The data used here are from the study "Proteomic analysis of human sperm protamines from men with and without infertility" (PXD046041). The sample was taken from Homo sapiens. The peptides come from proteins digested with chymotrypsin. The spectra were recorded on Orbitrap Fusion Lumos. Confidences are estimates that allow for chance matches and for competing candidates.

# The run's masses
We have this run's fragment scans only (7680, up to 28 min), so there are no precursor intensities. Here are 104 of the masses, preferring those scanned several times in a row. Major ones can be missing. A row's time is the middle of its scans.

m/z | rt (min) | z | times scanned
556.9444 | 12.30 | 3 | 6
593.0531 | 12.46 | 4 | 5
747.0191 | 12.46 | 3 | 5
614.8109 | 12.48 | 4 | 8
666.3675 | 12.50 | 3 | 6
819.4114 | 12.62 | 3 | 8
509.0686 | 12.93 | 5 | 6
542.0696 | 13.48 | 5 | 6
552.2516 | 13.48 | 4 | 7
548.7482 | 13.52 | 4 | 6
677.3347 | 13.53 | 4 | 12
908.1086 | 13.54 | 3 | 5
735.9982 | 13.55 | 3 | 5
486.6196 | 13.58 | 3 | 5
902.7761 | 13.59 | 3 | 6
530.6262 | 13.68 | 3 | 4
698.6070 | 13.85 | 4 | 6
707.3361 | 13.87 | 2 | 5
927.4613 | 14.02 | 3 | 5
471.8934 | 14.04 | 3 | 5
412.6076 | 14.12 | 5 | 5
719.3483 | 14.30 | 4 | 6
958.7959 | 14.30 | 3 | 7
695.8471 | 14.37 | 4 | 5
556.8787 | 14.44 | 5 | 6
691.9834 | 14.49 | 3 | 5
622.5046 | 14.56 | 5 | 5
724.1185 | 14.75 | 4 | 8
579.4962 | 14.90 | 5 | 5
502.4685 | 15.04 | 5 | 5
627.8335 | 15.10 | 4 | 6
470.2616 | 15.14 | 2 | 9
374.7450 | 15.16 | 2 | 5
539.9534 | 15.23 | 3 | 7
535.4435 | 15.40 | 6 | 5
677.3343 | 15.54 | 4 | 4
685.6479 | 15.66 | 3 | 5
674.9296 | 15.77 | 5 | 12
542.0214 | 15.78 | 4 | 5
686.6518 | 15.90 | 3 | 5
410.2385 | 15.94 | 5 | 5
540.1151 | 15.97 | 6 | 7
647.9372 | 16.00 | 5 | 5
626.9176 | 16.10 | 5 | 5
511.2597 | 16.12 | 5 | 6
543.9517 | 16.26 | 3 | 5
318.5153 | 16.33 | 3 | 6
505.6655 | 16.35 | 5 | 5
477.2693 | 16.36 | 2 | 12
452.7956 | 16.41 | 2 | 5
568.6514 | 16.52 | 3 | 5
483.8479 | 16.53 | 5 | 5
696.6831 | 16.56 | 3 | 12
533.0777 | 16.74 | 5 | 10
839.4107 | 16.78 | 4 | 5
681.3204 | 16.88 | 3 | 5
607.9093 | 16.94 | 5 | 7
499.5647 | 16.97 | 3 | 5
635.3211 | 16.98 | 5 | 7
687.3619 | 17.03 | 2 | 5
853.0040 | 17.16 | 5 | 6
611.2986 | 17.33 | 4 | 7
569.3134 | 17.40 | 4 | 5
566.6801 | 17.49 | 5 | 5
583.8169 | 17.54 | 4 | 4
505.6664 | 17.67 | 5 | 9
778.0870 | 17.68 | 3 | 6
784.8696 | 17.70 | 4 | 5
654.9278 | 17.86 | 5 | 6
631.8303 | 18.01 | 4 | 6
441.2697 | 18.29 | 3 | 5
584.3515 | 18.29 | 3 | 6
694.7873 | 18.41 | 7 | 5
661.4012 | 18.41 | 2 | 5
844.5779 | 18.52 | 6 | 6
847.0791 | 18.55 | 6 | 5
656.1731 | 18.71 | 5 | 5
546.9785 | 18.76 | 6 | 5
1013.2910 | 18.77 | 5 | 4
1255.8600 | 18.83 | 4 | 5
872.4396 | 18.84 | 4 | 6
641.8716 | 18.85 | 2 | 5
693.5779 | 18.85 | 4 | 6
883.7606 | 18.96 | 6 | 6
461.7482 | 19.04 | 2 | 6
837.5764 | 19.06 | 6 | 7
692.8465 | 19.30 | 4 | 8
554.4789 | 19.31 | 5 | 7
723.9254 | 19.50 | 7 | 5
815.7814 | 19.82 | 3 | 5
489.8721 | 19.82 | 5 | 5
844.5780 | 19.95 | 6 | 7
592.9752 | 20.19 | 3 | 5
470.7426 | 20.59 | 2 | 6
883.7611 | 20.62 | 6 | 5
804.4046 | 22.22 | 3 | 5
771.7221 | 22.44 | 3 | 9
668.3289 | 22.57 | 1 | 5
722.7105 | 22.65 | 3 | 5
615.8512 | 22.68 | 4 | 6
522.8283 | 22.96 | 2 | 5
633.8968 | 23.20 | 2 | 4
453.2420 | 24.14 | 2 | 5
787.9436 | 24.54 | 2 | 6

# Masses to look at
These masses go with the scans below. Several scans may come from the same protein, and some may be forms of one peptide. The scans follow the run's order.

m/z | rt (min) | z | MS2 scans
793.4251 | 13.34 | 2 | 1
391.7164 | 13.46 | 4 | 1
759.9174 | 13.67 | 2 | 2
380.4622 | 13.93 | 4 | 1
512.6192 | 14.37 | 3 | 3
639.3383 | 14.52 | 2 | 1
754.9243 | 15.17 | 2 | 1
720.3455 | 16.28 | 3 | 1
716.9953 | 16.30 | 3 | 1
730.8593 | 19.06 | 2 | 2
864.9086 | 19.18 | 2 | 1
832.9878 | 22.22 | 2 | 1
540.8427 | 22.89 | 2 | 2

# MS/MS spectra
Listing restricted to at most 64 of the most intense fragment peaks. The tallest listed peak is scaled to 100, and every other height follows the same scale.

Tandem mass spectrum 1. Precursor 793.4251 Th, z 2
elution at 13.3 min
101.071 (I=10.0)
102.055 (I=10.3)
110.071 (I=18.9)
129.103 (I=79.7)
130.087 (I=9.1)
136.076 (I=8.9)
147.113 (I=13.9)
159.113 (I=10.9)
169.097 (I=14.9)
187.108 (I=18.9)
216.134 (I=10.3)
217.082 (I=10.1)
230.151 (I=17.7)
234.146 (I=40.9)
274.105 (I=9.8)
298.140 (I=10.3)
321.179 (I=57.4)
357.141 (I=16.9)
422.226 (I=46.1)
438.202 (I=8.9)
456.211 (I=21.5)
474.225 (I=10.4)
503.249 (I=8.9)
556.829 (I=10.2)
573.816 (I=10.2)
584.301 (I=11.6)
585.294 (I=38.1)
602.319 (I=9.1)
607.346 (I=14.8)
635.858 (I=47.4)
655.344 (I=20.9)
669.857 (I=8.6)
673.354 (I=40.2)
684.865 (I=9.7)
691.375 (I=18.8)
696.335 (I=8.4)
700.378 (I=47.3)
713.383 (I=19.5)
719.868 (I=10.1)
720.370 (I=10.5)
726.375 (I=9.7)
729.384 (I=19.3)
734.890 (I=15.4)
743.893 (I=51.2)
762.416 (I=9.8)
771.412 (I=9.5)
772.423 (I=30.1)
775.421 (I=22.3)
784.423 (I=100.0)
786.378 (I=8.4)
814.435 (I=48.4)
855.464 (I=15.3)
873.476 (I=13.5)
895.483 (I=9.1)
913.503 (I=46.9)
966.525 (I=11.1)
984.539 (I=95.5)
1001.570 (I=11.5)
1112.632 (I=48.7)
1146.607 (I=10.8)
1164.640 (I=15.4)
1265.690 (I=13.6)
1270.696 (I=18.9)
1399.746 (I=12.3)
Sequence: VSEGTKAVTKYTSSK
ID confidence: 99%
Protein: Histone H2B type 1-A (H2BC1, Q96A08) (or a close relative)
Matched peaks:
147.113: y1
234.146: y2
321.179: y3
422.226: y4
585.294: y5
713.383: y6
814.435: y7
913.503: y8
984.539: y9
1112.632: y10
556.829: y10^2
607.346: y11^2
1270.696: y12
635.858: y12^2
1399.746: y13
700.378: y13^2
743.893: y14^2
187.108: b2
474.225: b5
602.319: b6
673.354: b7
772.423: b8
873.476: b9
1001.570: b10
1164.640: b11
1265.690: b12
720.370: b14^2
129.103: y1-18
130.087: y1-17
216.134: y2-18
895.483: y8-18
966.525: y9-18
691.375: y13-18^2
734.890: y14-18^2
169.097: b2-18
298.140: b3-18
456.211: b5-18
584.301: b6-18
655.344: b7-18
855.464: b9-18
1146.607: b11-18
573.816: b11-18^2
159.113: a2
784.423: p-18^2
217.082: int. SE
230.151: int. TK
274.105: int. SEG
102.055: Imm-E
136.076: Imm-Y

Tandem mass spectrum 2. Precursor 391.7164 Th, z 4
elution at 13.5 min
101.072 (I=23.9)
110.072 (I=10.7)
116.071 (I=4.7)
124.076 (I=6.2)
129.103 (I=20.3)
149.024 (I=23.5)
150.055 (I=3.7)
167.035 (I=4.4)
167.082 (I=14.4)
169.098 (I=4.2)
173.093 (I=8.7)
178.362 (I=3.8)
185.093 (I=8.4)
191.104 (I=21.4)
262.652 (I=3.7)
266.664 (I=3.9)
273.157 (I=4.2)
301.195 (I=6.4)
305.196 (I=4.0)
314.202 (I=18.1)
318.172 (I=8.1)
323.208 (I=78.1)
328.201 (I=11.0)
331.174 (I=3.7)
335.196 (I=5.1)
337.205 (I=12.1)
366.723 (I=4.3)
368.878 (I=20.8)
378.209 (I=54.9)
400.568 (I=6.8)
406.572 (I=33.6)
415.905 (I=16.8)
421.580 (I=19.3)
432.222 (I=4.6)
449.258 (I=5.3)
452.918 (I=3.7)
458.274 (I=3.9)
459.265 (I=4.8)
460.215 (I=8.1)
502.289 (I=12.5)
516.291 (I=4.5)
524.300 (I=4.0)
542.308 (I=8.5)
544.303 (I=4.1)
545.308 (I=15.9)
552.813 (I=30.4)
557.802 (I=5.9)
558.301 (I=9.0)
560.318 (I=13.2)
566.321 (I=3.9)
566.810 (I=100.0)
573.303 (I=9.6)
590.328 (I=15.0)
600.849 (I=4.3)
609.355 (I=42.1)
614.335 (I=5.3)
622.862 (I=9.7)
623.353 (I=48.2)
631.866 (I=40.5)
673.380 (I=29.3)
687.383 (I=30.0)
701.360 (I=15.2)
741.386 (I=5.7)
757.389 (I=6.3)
Sequence: SKRSTISSREIQTA
ID confidence: 99%
Protein: Histone H2B type 1-A (H2BC1, Q96A08)
Matched peaks:
191.104: y2
560.318: b5
337.205: b6^2
502.289: b9^2
335.196: b9^3
566.810: b10^2
378.209: b10^3
623.353: b11^2
415.905: b11^3
687.383: b12^2
173.093: y2-18
542.308: b5-18
328.201: b6-18^2
557.802: b10-18^2
558.301: b10-17^2
331.174: int. SSR
458.274: int. RSTI
460.215: int. SSRE
101.072: Imm-Q

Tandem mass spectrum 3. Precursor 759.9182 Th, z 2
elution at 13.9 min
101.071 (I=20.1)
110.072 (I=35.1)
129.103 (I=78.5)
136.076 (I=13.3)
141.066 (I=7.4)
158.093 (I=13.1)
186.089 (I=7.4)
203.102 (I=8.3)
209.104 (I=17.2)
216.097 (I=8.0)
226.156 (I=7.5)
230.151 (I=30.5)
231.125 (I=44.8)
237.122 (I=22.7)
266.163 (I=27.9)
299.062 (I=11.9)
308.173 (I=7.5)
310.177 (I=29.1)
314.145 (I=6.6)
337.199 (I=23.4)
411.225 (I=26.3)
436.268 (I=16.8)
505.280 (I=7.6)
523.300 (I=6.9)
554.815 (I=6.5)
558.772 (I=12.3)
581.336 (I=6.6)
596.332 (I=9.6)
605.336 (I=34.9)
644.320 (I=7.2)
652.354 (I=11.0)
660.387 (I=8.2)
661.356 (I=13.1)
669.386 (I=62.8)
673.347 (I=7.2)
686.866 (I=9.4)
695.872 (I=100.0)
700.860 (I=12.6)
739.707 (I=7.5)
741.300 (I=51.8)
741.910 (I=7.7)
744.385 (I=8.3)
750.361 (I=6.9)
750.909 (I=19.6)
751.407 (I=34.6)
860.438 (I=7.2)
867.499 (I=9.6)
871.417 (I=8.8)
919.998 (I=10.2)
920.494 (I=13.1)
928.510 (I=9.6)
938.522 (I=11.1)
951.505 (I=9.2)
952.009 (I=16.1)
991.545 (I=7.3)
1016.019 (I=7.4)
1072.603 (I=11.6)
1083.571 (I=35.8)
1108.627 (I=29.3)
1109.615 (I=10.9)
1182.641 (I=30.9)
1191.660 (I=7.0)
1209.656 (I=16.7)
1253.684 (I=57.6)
Sequence: KHAVSEGTKAVTKY
ID confidence: 99%
Protein: Histone H2B type 1-A (H2BC1, Q96A08) (or a close relative)
Matched peaks:
310.177: y2
411.225: y3
581.336: y5
867.499: y8
1083.571: y10
1182.641: y11
1253.684: y12
695.872: y13^2
266.163: b2
337.199: b3
436.268: b4
523.300: b5
652.354: b6
938.522: b9
505.280: b10^2
1108.627: b11
554.815: b11^2
1209.656: b12
605.336: b12^2
669.386: b13^2
686.866: y13-18^2
920.494: b9-18
991.545: b10-18
1191.660: b12-18
596.332: b12-18^2
660.387: b13-18^2
750.909: p-18^2
751.407: p-17^2
209.104: int. HA
230.151: int. TK
308.173: int. HAV
110.072: Imm-H
136.076: Imm-Y
1109.615: b11 13C

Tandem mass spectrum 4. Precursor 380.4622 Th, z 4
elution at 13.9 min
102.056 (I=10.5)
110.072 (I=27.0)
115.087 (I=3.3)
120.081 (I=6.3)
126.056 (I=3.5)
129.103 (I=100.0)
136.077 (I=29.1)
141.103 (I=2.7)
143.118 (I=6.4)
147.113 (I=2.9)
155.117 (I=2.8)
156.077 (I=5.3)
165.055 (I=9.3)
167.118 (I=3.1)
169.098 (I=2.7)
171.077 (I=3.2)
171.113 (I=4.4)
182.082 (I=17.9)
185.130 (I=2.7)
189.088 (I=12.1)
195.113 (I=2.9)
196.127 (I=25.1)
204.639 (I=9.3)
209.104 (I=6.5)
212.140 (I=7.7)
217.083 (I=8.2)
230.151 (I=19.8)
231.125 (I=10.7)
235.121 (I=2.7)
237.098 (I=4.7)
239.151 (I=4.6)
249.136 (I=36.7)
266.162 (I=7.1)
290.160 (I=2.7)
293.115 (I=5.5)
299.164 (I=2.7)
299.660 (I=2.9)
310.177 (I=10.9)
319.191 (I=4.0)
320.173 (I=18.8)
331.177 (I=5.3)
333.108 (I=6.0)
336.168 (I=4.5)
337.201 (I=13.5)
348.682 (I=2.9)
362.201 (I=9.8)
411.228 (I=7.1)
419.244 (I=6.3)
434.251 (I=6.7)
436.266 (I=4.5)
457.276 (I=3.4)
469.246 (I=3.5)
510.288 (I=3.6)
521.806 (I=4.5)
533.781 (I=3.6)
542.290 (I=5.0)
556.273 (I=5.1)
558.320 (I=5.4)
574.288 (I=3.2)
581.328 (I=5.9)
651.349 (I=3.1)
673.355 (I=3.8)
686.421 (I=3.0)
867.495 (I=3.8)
The same neutral mass as scan 3, in a different charge state and at about the same time. The peaks in common include that scan's b2, b3, b4, y2, y3, y5 and y8.
Sequence: KHAVSEGTKAVTKY
ID confidence: 99%
Protein: Histone H2B type 1-A (H2BC1, Q96A08) (or a close relative)
Matched peaks:
182.082: y1
310.177: y2
411.228: y3
510.288: y4
581.328: y5
867.495: y8
434.251: y8^2
542.290: y10^2
266.162: b2
337.201: b3
436.266: b4
533.781: y10-17^2
249.136: b2-17
319.191: b3-18
320.173: b3-17
419.244: b4-17
102.056: Imm-E
110.072: Imm-H
136.077: Imm-Y

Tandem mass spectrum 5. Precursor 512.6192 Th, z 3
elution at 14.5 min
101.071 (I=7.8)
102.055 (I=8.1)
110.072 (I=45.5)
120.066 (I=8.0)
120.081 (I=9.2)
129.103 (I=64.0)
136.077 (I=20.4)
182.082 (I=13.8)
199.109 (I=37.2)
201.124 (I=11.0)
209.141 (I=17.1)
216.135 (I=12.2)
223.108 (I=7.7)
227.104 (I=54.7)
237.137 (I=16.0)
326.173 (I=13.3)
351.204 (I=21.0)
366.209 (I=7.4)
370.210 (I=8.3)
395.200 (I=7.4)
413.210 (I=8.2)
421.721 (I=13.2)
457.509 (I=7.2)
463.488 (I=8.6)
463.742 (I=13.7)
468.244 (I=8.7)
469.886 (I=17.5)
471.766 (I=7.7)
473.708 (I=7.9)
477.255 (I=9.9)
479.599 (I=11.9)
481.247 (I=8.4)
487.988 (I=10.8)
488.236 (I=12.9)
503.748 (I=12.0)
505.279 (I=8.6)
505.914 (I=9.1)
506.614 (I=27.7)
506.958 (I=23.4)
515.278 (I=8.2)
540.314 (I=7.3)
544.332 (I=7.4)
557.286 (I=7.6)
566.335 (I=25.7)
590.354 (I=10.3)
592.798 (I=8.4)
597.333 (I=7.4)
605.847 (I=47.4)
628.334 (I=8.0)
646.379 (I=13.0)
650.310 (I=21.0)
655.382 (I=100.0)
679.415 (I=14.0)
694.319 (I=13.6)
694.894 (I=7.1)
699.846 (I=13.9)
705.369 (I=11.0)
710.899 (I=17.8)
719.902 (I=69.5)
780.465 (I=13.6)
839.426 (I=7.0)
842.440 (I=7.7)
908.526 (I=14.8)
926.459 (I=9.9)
Sequence: PEVSSKGATISKKGF
ID confidence: 99%
Protein: Histone H2B type 1-A (H2BC1, Q96A08)
Matched peaks:
223.108: y2
351.204: y3
566.335: y5
679.415: y6
780.465: y7
908.526: y9
605.847: y12^2
655.382: y13^2
719.902: y14^2
227.104: b2
326.173: b3
413.210: b4
628.334: b6
597.333: y12-17^2
646.379: y13-18^2
710.899: y14-18^2
839.426: b9-18
477.255: b10-17^2
199.109: a2
506.614: p-18^3
201.124: int. IS
216.135: int. SK
102.055: Imm-E
120.081: Imm-F
506.958: p-18^3 13C

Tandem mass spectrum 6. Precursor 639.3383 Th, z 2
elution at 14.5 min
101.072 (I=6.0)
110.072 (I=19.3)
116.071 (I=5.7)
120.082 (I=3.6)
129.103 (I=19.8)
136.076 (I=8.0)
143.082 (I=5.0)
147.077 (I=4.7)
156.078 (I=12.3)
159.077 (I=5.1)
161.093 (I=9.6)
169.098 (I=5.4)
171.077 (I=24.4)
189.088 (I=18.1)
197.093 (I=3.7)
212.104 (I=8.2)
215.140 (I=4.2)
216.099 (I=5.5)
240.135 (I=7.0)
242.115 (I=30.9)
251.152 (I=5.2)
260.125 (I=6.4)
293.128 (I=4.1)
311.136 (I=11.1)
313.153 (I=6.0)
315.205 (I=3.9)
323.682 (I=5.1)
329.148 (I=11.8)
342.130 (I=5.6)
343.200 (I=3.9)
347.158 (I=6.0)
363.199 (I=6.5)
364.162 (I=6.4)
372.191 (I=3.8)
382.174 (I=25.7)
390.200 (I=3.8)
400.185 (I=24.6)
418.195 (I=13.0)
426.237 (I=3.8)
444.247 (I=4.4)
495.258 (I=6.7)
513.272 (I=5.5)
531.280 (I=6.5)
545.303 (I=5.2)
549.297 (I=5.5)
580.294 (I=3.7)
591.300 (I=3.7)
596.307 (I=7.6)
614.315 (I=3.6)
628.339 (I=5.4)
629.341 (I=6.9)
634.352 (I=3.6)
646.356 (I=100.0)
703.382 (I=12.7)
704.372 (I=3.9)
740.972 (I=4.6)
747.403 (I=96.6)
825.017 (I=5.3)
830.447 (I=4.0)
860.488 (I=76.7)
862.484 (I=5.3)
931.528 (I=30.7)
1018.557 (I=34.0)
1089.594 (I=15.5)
Sequence: STASAITPSVSRT
ID confidence: 99%
Protein: Keratin, type II cytoskeletal 5 (KRT5, P13647) (or a close relative), a common contaminant
Matched peaks:
363.199: y3
549.297: y5
646.356: y6
323.682: y6^2
747.403: y7
860.488: y8
931.528: y9
1018.557: y10
1089.594: y11
545.303: y11^2
189.088: b2
260.125: b3
347.158: b4
418.195: b5
531.280: b6
628.339: y6-18
171.077: b2-18
242.115: b3-18
329.148: b4-18
400.185: b5-18
513.272: b6-18
614.315: b7-18
161.093: a2
390.200: a5
159.077: int. AS
215.140: int. IT
343.200: int. ASAI

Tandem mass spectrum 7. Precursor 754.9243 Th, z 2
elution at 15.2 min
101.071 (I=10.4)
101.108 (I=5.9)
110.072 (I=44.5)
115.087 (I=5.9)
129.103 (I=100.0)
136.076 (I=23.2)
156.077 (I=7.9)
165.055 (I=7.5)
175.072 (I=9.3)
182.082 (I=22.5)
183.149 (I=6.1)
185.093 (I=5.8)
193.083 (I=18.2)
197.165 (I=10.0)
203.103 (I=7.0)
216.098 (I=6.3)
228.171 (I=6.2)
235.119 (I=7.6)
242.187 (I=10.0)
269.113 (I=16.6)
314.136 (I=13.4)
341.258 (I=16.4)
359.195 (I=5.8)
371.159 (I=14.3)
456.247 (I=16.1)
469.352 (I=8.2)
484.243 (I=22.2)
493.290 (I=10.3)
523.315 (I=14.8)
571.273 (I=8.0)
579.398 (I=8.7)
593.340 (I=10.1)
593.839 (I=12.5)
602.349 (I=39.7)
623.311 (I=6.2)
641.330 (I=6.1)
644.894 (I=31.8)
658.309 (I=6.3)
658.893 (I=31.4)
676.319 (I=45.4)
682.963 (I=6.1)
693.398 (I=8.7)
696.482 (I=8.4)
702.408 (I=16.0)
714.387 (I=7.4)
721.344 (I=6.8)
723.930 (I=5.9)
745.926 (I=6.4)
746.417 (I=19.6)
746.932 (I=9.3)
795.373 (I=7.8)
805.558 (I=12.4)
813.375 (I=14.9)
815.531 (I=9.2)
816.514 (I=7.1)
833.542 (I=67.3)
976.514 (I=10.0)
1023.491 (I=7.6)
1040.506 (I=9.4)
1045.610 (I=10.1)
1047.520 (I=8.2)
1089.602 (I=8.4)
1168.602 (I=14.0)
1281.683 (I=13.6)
Sequence: KVLKQVHPDTGISS
ID confidence: 99%
Protein: Histone H2B type 1-A (H2BC1, Q96A08) (or a close relative)
Matched peaks:
193.083: y2
676.319: y7
813.375: y8
1040.506: y10
1168.602: y11
1281.683: y12
228.171: b2
341.258: b3
469.352: b4
696.482: b6
833.542: b7
1045.610: b9
523.315: b9^2
602.349: b11^2
658.893: b12^2
702.408: b13^2
175.072: y2-18
658.309: y7-18
795.373: y8-18
1023.491: y10-17
579.398: b5-18
815.531: b7-18
816.514: b7-17
593.340: b11-18^2
593.839: b11-17^2
693.398: b13-18^2
101.108: a1
745.926: p-18^2
746.417: p-17^2
235.119: int. HP
242.187: int. LK
314.136: int. PDT
359.195: int. TGIS
371.159: int. PDTG
484.243: int. PDTGI
493.290: int. KQVH
571.273: int. PDTGIS
101.071: Imm-Q
110.072: Imm-H
746.932: p-17^2 13C

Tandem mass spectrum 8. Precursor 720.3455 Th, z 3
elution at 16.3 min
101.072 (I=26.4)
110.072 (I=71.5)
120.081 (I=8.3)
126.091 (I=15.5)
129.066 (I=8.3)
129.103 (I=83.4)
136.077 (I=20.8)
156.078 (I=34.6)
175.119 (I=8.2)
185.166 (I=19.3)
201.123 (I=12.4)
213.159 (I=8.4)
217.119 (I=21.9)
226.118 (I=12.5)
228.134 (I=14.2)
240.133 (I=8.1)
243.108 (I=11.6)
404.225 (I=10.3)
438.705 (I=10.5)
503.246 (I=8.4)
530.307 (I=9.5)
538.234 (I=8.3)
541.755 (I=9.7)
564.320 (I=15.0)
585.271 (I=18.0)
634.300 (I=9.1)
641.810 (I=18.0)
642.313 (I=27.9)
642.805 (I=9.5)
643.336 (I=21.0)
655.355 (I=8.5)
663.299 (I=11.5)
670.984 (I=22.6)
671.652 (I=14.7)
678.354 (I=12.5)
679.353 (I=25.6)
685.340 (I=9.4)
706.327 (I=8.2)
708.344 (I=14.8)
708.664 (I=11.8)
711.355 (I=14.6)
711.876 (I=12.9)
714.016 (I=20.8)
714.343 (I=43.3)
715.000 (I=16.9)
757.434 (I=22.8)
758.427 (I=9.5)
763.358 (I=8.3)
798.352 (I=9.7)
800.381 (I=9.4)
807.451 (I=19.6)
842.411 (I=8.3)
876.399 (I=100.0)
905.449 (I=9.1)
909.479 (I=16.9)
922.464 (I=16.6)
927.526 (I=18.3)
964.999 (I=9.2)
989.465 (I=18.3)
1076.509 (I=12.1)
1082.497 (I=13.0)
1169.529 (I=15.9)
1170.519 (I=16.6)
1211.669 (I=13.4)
Sequence: NQARGSFDISC[+57.0215]DKDNKRF isolated at M+1
ID confidence: 90%
Protein: Cathelicidin antimicrobial peptide (CAMP, P49913)
Matched peaks:
564.320: y4
679.353: y5
807.451: y6
404.225: y6^2
922.464: y7
1082.497: y8
541.755: y8^2
1169.529: y9
585.271: y9^2
641.810: y10^2
243.108: b2
876.399: b8
438.705: b8^2
989.465: b9
1076.509: b10
905.449: y7-17
714.016: p-18^3
714.343: p-17^3
101.072: Imm-Q
120.081: Imm-F
642.313: y10^2 13C
642.805: y10^2 13C2
1170.519: y9 13C

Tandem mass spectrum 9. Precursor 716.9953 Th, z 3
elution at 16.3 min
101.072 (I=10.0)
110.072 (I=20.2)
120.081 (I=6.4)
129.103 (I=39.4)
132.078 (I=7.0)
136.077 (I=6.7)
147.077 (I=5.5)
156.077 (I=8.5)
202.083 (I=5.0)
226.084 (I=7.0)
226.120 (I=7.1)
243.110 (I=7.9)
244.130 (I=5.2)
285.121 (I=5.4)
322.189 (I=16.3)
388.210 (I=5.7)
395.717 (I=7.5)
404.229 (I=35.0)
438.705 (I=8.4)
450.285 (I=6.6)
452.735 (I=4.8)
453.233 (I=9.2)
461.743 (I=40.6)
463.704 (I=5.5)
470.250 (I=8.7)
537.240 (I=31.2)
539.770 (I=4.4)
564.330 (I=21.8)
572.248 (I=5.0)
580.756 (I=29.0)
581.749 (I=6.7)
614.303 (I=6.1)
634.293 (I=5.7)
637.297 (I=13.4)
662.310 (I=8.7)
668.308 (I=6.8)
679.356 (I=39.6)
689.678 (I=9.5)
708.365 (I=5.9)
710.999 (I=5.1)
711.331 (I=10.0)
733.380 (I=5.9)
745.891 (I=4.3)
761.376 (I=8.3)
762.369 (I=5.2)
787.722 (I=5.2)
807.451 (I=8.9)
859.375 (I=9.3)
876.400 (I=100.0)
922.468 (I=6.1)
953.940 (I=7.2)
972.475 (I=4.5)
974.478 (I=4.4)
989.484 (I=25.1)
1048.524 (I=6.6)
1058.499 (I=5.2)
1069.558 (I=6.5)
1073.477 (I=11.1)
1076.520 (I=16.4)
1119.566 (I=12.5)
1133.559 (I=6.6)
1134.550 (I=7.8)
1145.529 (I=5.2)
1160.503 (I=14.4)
Sequence: NQARGSFDISC[+47.9847]DKDNKRF
ID confidence: 90%
Protein: Cathelicidin antimicrobial peptide (CAMP, P49913)
Matched peaks:
322.189: y2
450.285: y3
564.330: y4
679.356: y5
807.451: y6
404.229: y6^2
461.743: y7^2
1073.477: y8
537.240: y8^2
1160.503: y9
580.756: y9^2
637.297: y10^2
953.940: y16^2
243.110: b2
470.250: b4
614.303: b6
761.376: b7
876.400: b8
438.705: b8^2
989.484: b9
1076.520: b10
395.717: y6-17^2
452.735: y7-18^2
572.248: y9-17^2
226.084: b2-17
859.375: b8-17
1058.499: b10-18
733.380: a7
1048.524: a10
710.999: p-18^3
244.130: int. DK
101.072: Imm-Q
120.081: Imm-F
711.331: p-18^3 13C
762.369: b7 13C

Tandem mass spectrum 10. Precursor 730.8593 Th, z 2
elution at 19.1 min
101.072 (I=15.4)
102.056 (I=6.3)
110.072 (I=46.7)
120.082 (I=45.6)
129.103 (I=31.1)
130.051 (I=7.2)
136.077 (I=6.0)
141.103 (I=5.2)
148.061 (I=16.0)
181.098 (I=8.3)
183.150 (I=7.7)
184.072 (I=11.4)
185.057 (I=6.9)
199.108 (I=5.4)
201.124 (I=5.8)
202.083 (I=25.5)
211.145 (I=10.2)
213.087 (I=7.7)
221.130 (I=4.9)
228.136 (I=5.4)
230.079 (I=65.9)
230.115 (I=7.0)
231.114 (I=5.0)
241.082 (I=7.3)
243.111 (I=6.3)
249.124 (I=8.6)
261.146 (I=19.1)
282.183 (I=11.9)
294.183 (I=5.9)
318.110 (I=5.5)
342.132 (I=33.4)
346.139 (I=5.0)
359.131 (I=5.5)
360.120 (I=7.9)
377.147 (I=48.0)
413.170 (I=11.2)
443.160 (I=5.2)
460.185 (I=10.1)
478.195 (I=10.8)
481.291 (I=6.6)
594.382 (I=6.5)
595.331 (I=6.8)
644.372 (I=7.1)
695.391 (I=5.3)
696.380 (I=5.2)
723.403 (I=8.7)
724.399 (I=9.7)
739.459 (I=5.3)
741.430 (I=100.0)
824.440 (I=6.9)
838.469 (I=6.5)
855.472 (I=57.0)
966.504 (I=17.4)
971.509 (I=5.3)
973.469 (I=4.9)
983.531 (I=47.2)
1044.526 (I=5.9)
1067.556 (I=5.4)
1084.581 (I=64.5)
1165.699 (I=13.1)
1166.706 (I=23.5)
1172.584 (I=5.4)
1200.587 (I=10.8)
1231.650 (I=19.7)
Sequence: NDFTQNPRVQLE
ID confidence: 99%
Protein: Ropporin-1A (ROPN1, Q9HAT0)
Matched peaks:
148.061: y1
261.146: y2
644.372: y5
741.430: y6
855.472: y7
983.531: y8
1084.581: y9
1231.650: y10
230.079: b2
377.147: b3
478.195: b4
1200.587: b10
130.051: y1-18
724.399: y6-17
966.504: y8-17
1067.556: y9-17
360.120: b3-17
460.185: b4-18
202.083: a2
1172.584: a10
221.130: int. FT-28
228.136: int. VQ
230.115: int. TQ
231.114: int. FT-18
243.111: int. QN
249.124: int. FT
481.291: int. PRVQ
594.382: int. PRVQL
101.072: Imm-Q
102.056: Imm-E
120.082: Imm-F

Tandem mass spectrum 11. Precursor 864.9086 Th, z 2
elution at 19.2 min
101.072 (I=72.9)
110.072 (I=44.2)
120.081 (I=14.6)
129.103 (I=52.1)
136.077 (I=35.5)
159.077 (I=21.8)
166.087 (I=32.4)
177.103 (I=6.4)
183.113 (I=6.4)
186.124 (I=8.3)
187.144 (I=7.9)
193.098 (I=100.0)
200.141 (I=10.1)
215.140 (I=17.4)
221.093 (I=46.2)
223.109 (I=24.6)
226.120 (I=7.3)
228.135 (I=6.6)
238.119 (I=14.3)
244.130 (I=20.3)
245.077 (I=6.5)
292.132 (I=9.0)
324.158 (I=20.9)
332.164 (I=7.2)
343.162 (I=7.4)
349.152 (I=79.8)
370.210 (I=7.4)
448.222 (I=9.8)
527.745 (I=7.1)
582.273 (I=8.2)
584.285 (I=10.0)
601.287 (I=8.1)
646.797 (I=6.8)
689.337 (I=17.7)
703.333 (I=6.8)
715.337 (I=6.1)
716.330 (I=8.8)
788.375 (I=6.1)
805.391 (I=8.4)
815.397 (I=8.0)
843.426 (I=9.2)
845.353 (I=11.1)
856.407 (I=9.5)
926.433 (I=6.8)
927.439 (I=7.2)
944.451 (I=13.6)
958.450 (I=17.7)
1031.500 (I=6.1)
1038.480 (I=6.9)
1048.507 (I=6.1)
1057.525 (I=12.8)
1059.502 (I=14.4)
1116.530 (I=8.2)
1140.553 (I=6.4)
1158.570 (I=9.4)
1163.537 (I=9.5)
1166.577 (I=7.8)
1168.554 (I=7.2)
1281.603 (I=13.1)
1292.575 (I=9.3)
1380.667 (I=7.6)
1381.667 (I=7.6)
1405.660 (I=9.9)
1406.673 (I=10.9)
Sequence: GYQVDKNKDDELTGF
ID confidence: 99%
Protein: Cystatin-A (CSTA, P01040)
Matched peaks:
166.087: y1
223.109: y2
324.158: y3
1038.480: y9
1166.577: y10
1281.603: y11
1380.667: y12
221.093: b2
349.152: b3
448.222: b4
805.391: b7
1048.507: b9
1163.537: b10
582.273: b10^2
1292.575: b11
646.797: b11^2
1405.660: b12
703.333: b12^2
193.098: a2
856.407: p-17^2
159.077: int. TG
187.144: int. LT-28
200.141: int. QV-28
215.140: int. LT
228.135: int. QV
244.130: int. DK
245.077: int. DE
292.132: int. YQ
343.162: int. QVD
101.072: Imm-Q
120.081: Imm-F
136.077: Imm-Y
1381.667: y12 13C
1406.673: b12 13C

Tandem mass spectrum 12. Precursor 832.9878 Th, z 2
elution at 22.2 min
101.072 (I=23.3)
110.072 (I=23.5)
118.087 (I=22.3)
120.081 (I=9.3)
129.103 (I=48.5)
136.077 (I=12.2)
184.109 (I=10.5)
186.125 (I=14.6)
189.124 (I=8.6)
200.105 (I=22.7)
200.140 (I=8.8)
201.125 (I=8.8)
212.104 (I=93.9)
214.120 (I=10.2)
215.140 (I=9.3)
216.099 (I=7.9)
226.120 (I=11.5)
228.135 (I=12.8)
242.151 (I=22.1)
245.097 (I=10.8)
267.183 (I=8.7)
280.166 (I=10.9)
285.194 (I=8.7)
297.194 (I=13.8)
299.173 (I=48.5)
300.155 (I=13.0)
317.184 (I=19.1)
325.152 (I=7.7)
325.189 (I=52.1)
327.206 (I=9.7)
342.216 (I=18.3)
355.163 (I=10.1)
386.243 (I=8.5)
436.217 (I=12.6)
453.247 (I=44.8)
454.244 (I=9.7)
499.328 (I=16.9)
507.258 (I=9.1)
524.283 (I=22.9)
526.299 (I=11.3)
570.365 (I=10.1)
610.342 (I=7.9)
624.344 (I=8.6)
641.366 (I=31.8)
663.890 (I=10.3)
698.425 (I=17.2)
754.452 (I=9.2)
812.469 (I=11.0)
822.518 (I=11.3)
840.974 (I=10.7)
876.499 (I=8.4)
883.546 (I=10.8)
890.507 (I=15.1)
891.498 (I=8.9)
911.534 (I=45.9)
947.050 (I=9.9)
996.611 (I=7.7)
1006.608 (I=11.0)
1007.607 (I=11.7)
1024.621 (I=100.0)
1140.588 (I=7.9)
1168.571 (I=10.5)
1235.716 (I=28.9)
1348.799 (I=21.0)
Sequence: GKVTIAQGGVLPNIQAV
ID confidence: 99%
Protein: Histone H2A type 1-H (H2AC12, Q96KK5) (or a close relative)
Matched peaks:
118.087: y1
189.124: y2
317.184: y3
641.366: y6
754.452: y7
186.125: b2
285.194: b3
386.243: b4
499.328: b5
570.365: b6
698.425: b7
812.469: b9
911.534: b10
1024.621: b11
1235.716: b13
1348.799: b14
299.173: y3-18
300.155: y3-17
624.344: y6-17
267.183: b3-18
1006.608: b11-18
883.546: a10
214.120: int. GGV
325.189: int. LPN
327.206: int. GGVL
453.247: int. PNIQ
524.283: int. PNIQA
101.072: Imm-Q
454.244: int. PNIQ 13C
1007.607: b11-18 13C

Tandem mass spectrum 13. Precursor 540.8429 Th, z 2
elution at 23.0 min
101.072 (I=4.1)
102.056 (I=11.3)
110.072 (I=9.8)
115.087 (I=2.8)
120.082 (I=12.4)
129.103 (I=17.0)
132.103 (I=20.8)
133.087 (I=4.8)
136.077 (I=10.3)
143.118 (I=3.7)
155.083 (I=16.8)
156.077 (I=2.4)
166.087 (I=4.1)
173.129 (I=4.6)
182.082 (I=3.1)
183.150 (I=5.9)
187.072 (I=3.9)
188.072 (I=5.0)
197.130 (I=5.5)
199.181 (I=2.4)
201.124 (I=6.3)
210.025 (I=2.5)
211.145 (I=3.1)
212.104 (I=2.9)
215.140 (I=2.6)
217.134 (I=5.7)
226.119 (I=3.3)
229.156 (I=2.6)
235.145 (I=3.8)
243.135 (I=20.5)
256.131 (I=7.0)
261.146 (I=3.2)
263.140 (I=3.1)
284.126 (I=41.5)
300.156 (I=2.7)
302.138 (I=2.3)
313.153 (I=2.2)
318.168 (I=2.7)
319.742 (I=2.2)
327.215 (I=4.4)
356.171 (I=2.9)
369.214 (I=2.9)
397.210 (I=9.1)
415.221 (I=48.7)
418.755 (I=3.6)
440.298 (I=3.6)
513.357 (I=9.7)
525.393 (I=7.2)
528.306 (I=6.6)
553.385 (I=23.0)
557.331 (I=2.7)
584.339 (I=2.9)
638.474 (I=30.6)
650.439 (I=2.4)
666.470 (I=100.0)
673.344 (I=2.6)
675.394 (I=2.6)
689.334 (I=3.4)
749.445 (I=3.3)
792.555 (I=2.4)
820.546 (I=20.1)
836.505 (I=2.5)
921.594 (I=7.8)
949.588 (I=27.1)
Sequence: AVRLLLPGEL
ID confidence: 99%
Protein: Histone H2B type 1-A (H2BC1, Q96A08) (or a close relative)
Matched peaks:
132.103: y1
261.146: y2
318.168: y3
415.221: y4
528.306: y5
327.215: b3
440.298: b4
553.385: b5
666.470: b6
820.546: b8
949.588: b9
243.135: y2-18
300.156: y3-18
397.210: y4-18
143.118: a2
525.393: a5
638.474: a6
792.555: a8
921.594: a9
155.083: int. PG
183.150: int. LP-28
187.072: int. GE
211.145: int. LP
284.126: int. PGE
102.056: Imm-E

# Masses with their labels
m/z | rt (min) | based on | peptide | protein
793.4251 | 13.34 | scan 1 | VSEGTKAVTKYTSSK | H2BC1 (or a close relative)
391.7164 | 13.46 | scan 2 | SKRSTISSREIQTA | H2BC1
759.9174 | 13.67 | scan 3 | KHAVSEGTKAVTKY | H2BC1 (or a close relative)
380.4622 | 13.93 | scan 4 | KHAVSEGTKAVTKY | H2BC1 (or a close relative)
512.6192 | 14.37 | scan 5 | PEVSSKGATISKKGF | H2BC1
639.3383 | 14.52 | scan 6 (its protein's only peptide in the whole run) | STASAITPSVSRT | KRT5 (or a close relative), a contaminant (rests on one peptide)
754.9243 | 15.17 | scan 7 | KVLKQVHPDTGISS | H2BC1 (or a close relative)
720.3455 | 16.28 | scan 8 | NQARGSFDISC[+57.0215]DKDNKRF isolated at M+1 | CAMP
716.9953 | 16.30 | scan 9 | NQARGSFDISC[+47.9847]DKDNKRF | CAMP
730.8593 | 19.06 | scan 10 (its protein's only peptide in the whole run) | NDFTQNPRVQLE | ROPN1 (rests on one peptide)
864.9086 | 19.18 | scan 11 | GYQVDKNKDDELTGF | CSTA
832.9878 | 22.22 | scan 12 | GKVTIAQGGVLPNIQAV | H2AC12 (or a close relative)
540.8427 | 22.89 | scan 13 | AVRLLLPGEL | H2BC1 (or a close relative)

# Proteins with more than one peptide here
- Scans 1, 2, 3, 4, 5, 7 and 13: 6 peptides of Histone H2B type 1-A (H2BC1, Q96A08). These scans cover residues 2-16, 45-58, 86-108 and 110-127 of its 127 residues. 4 of the peptides could also come from a close relative.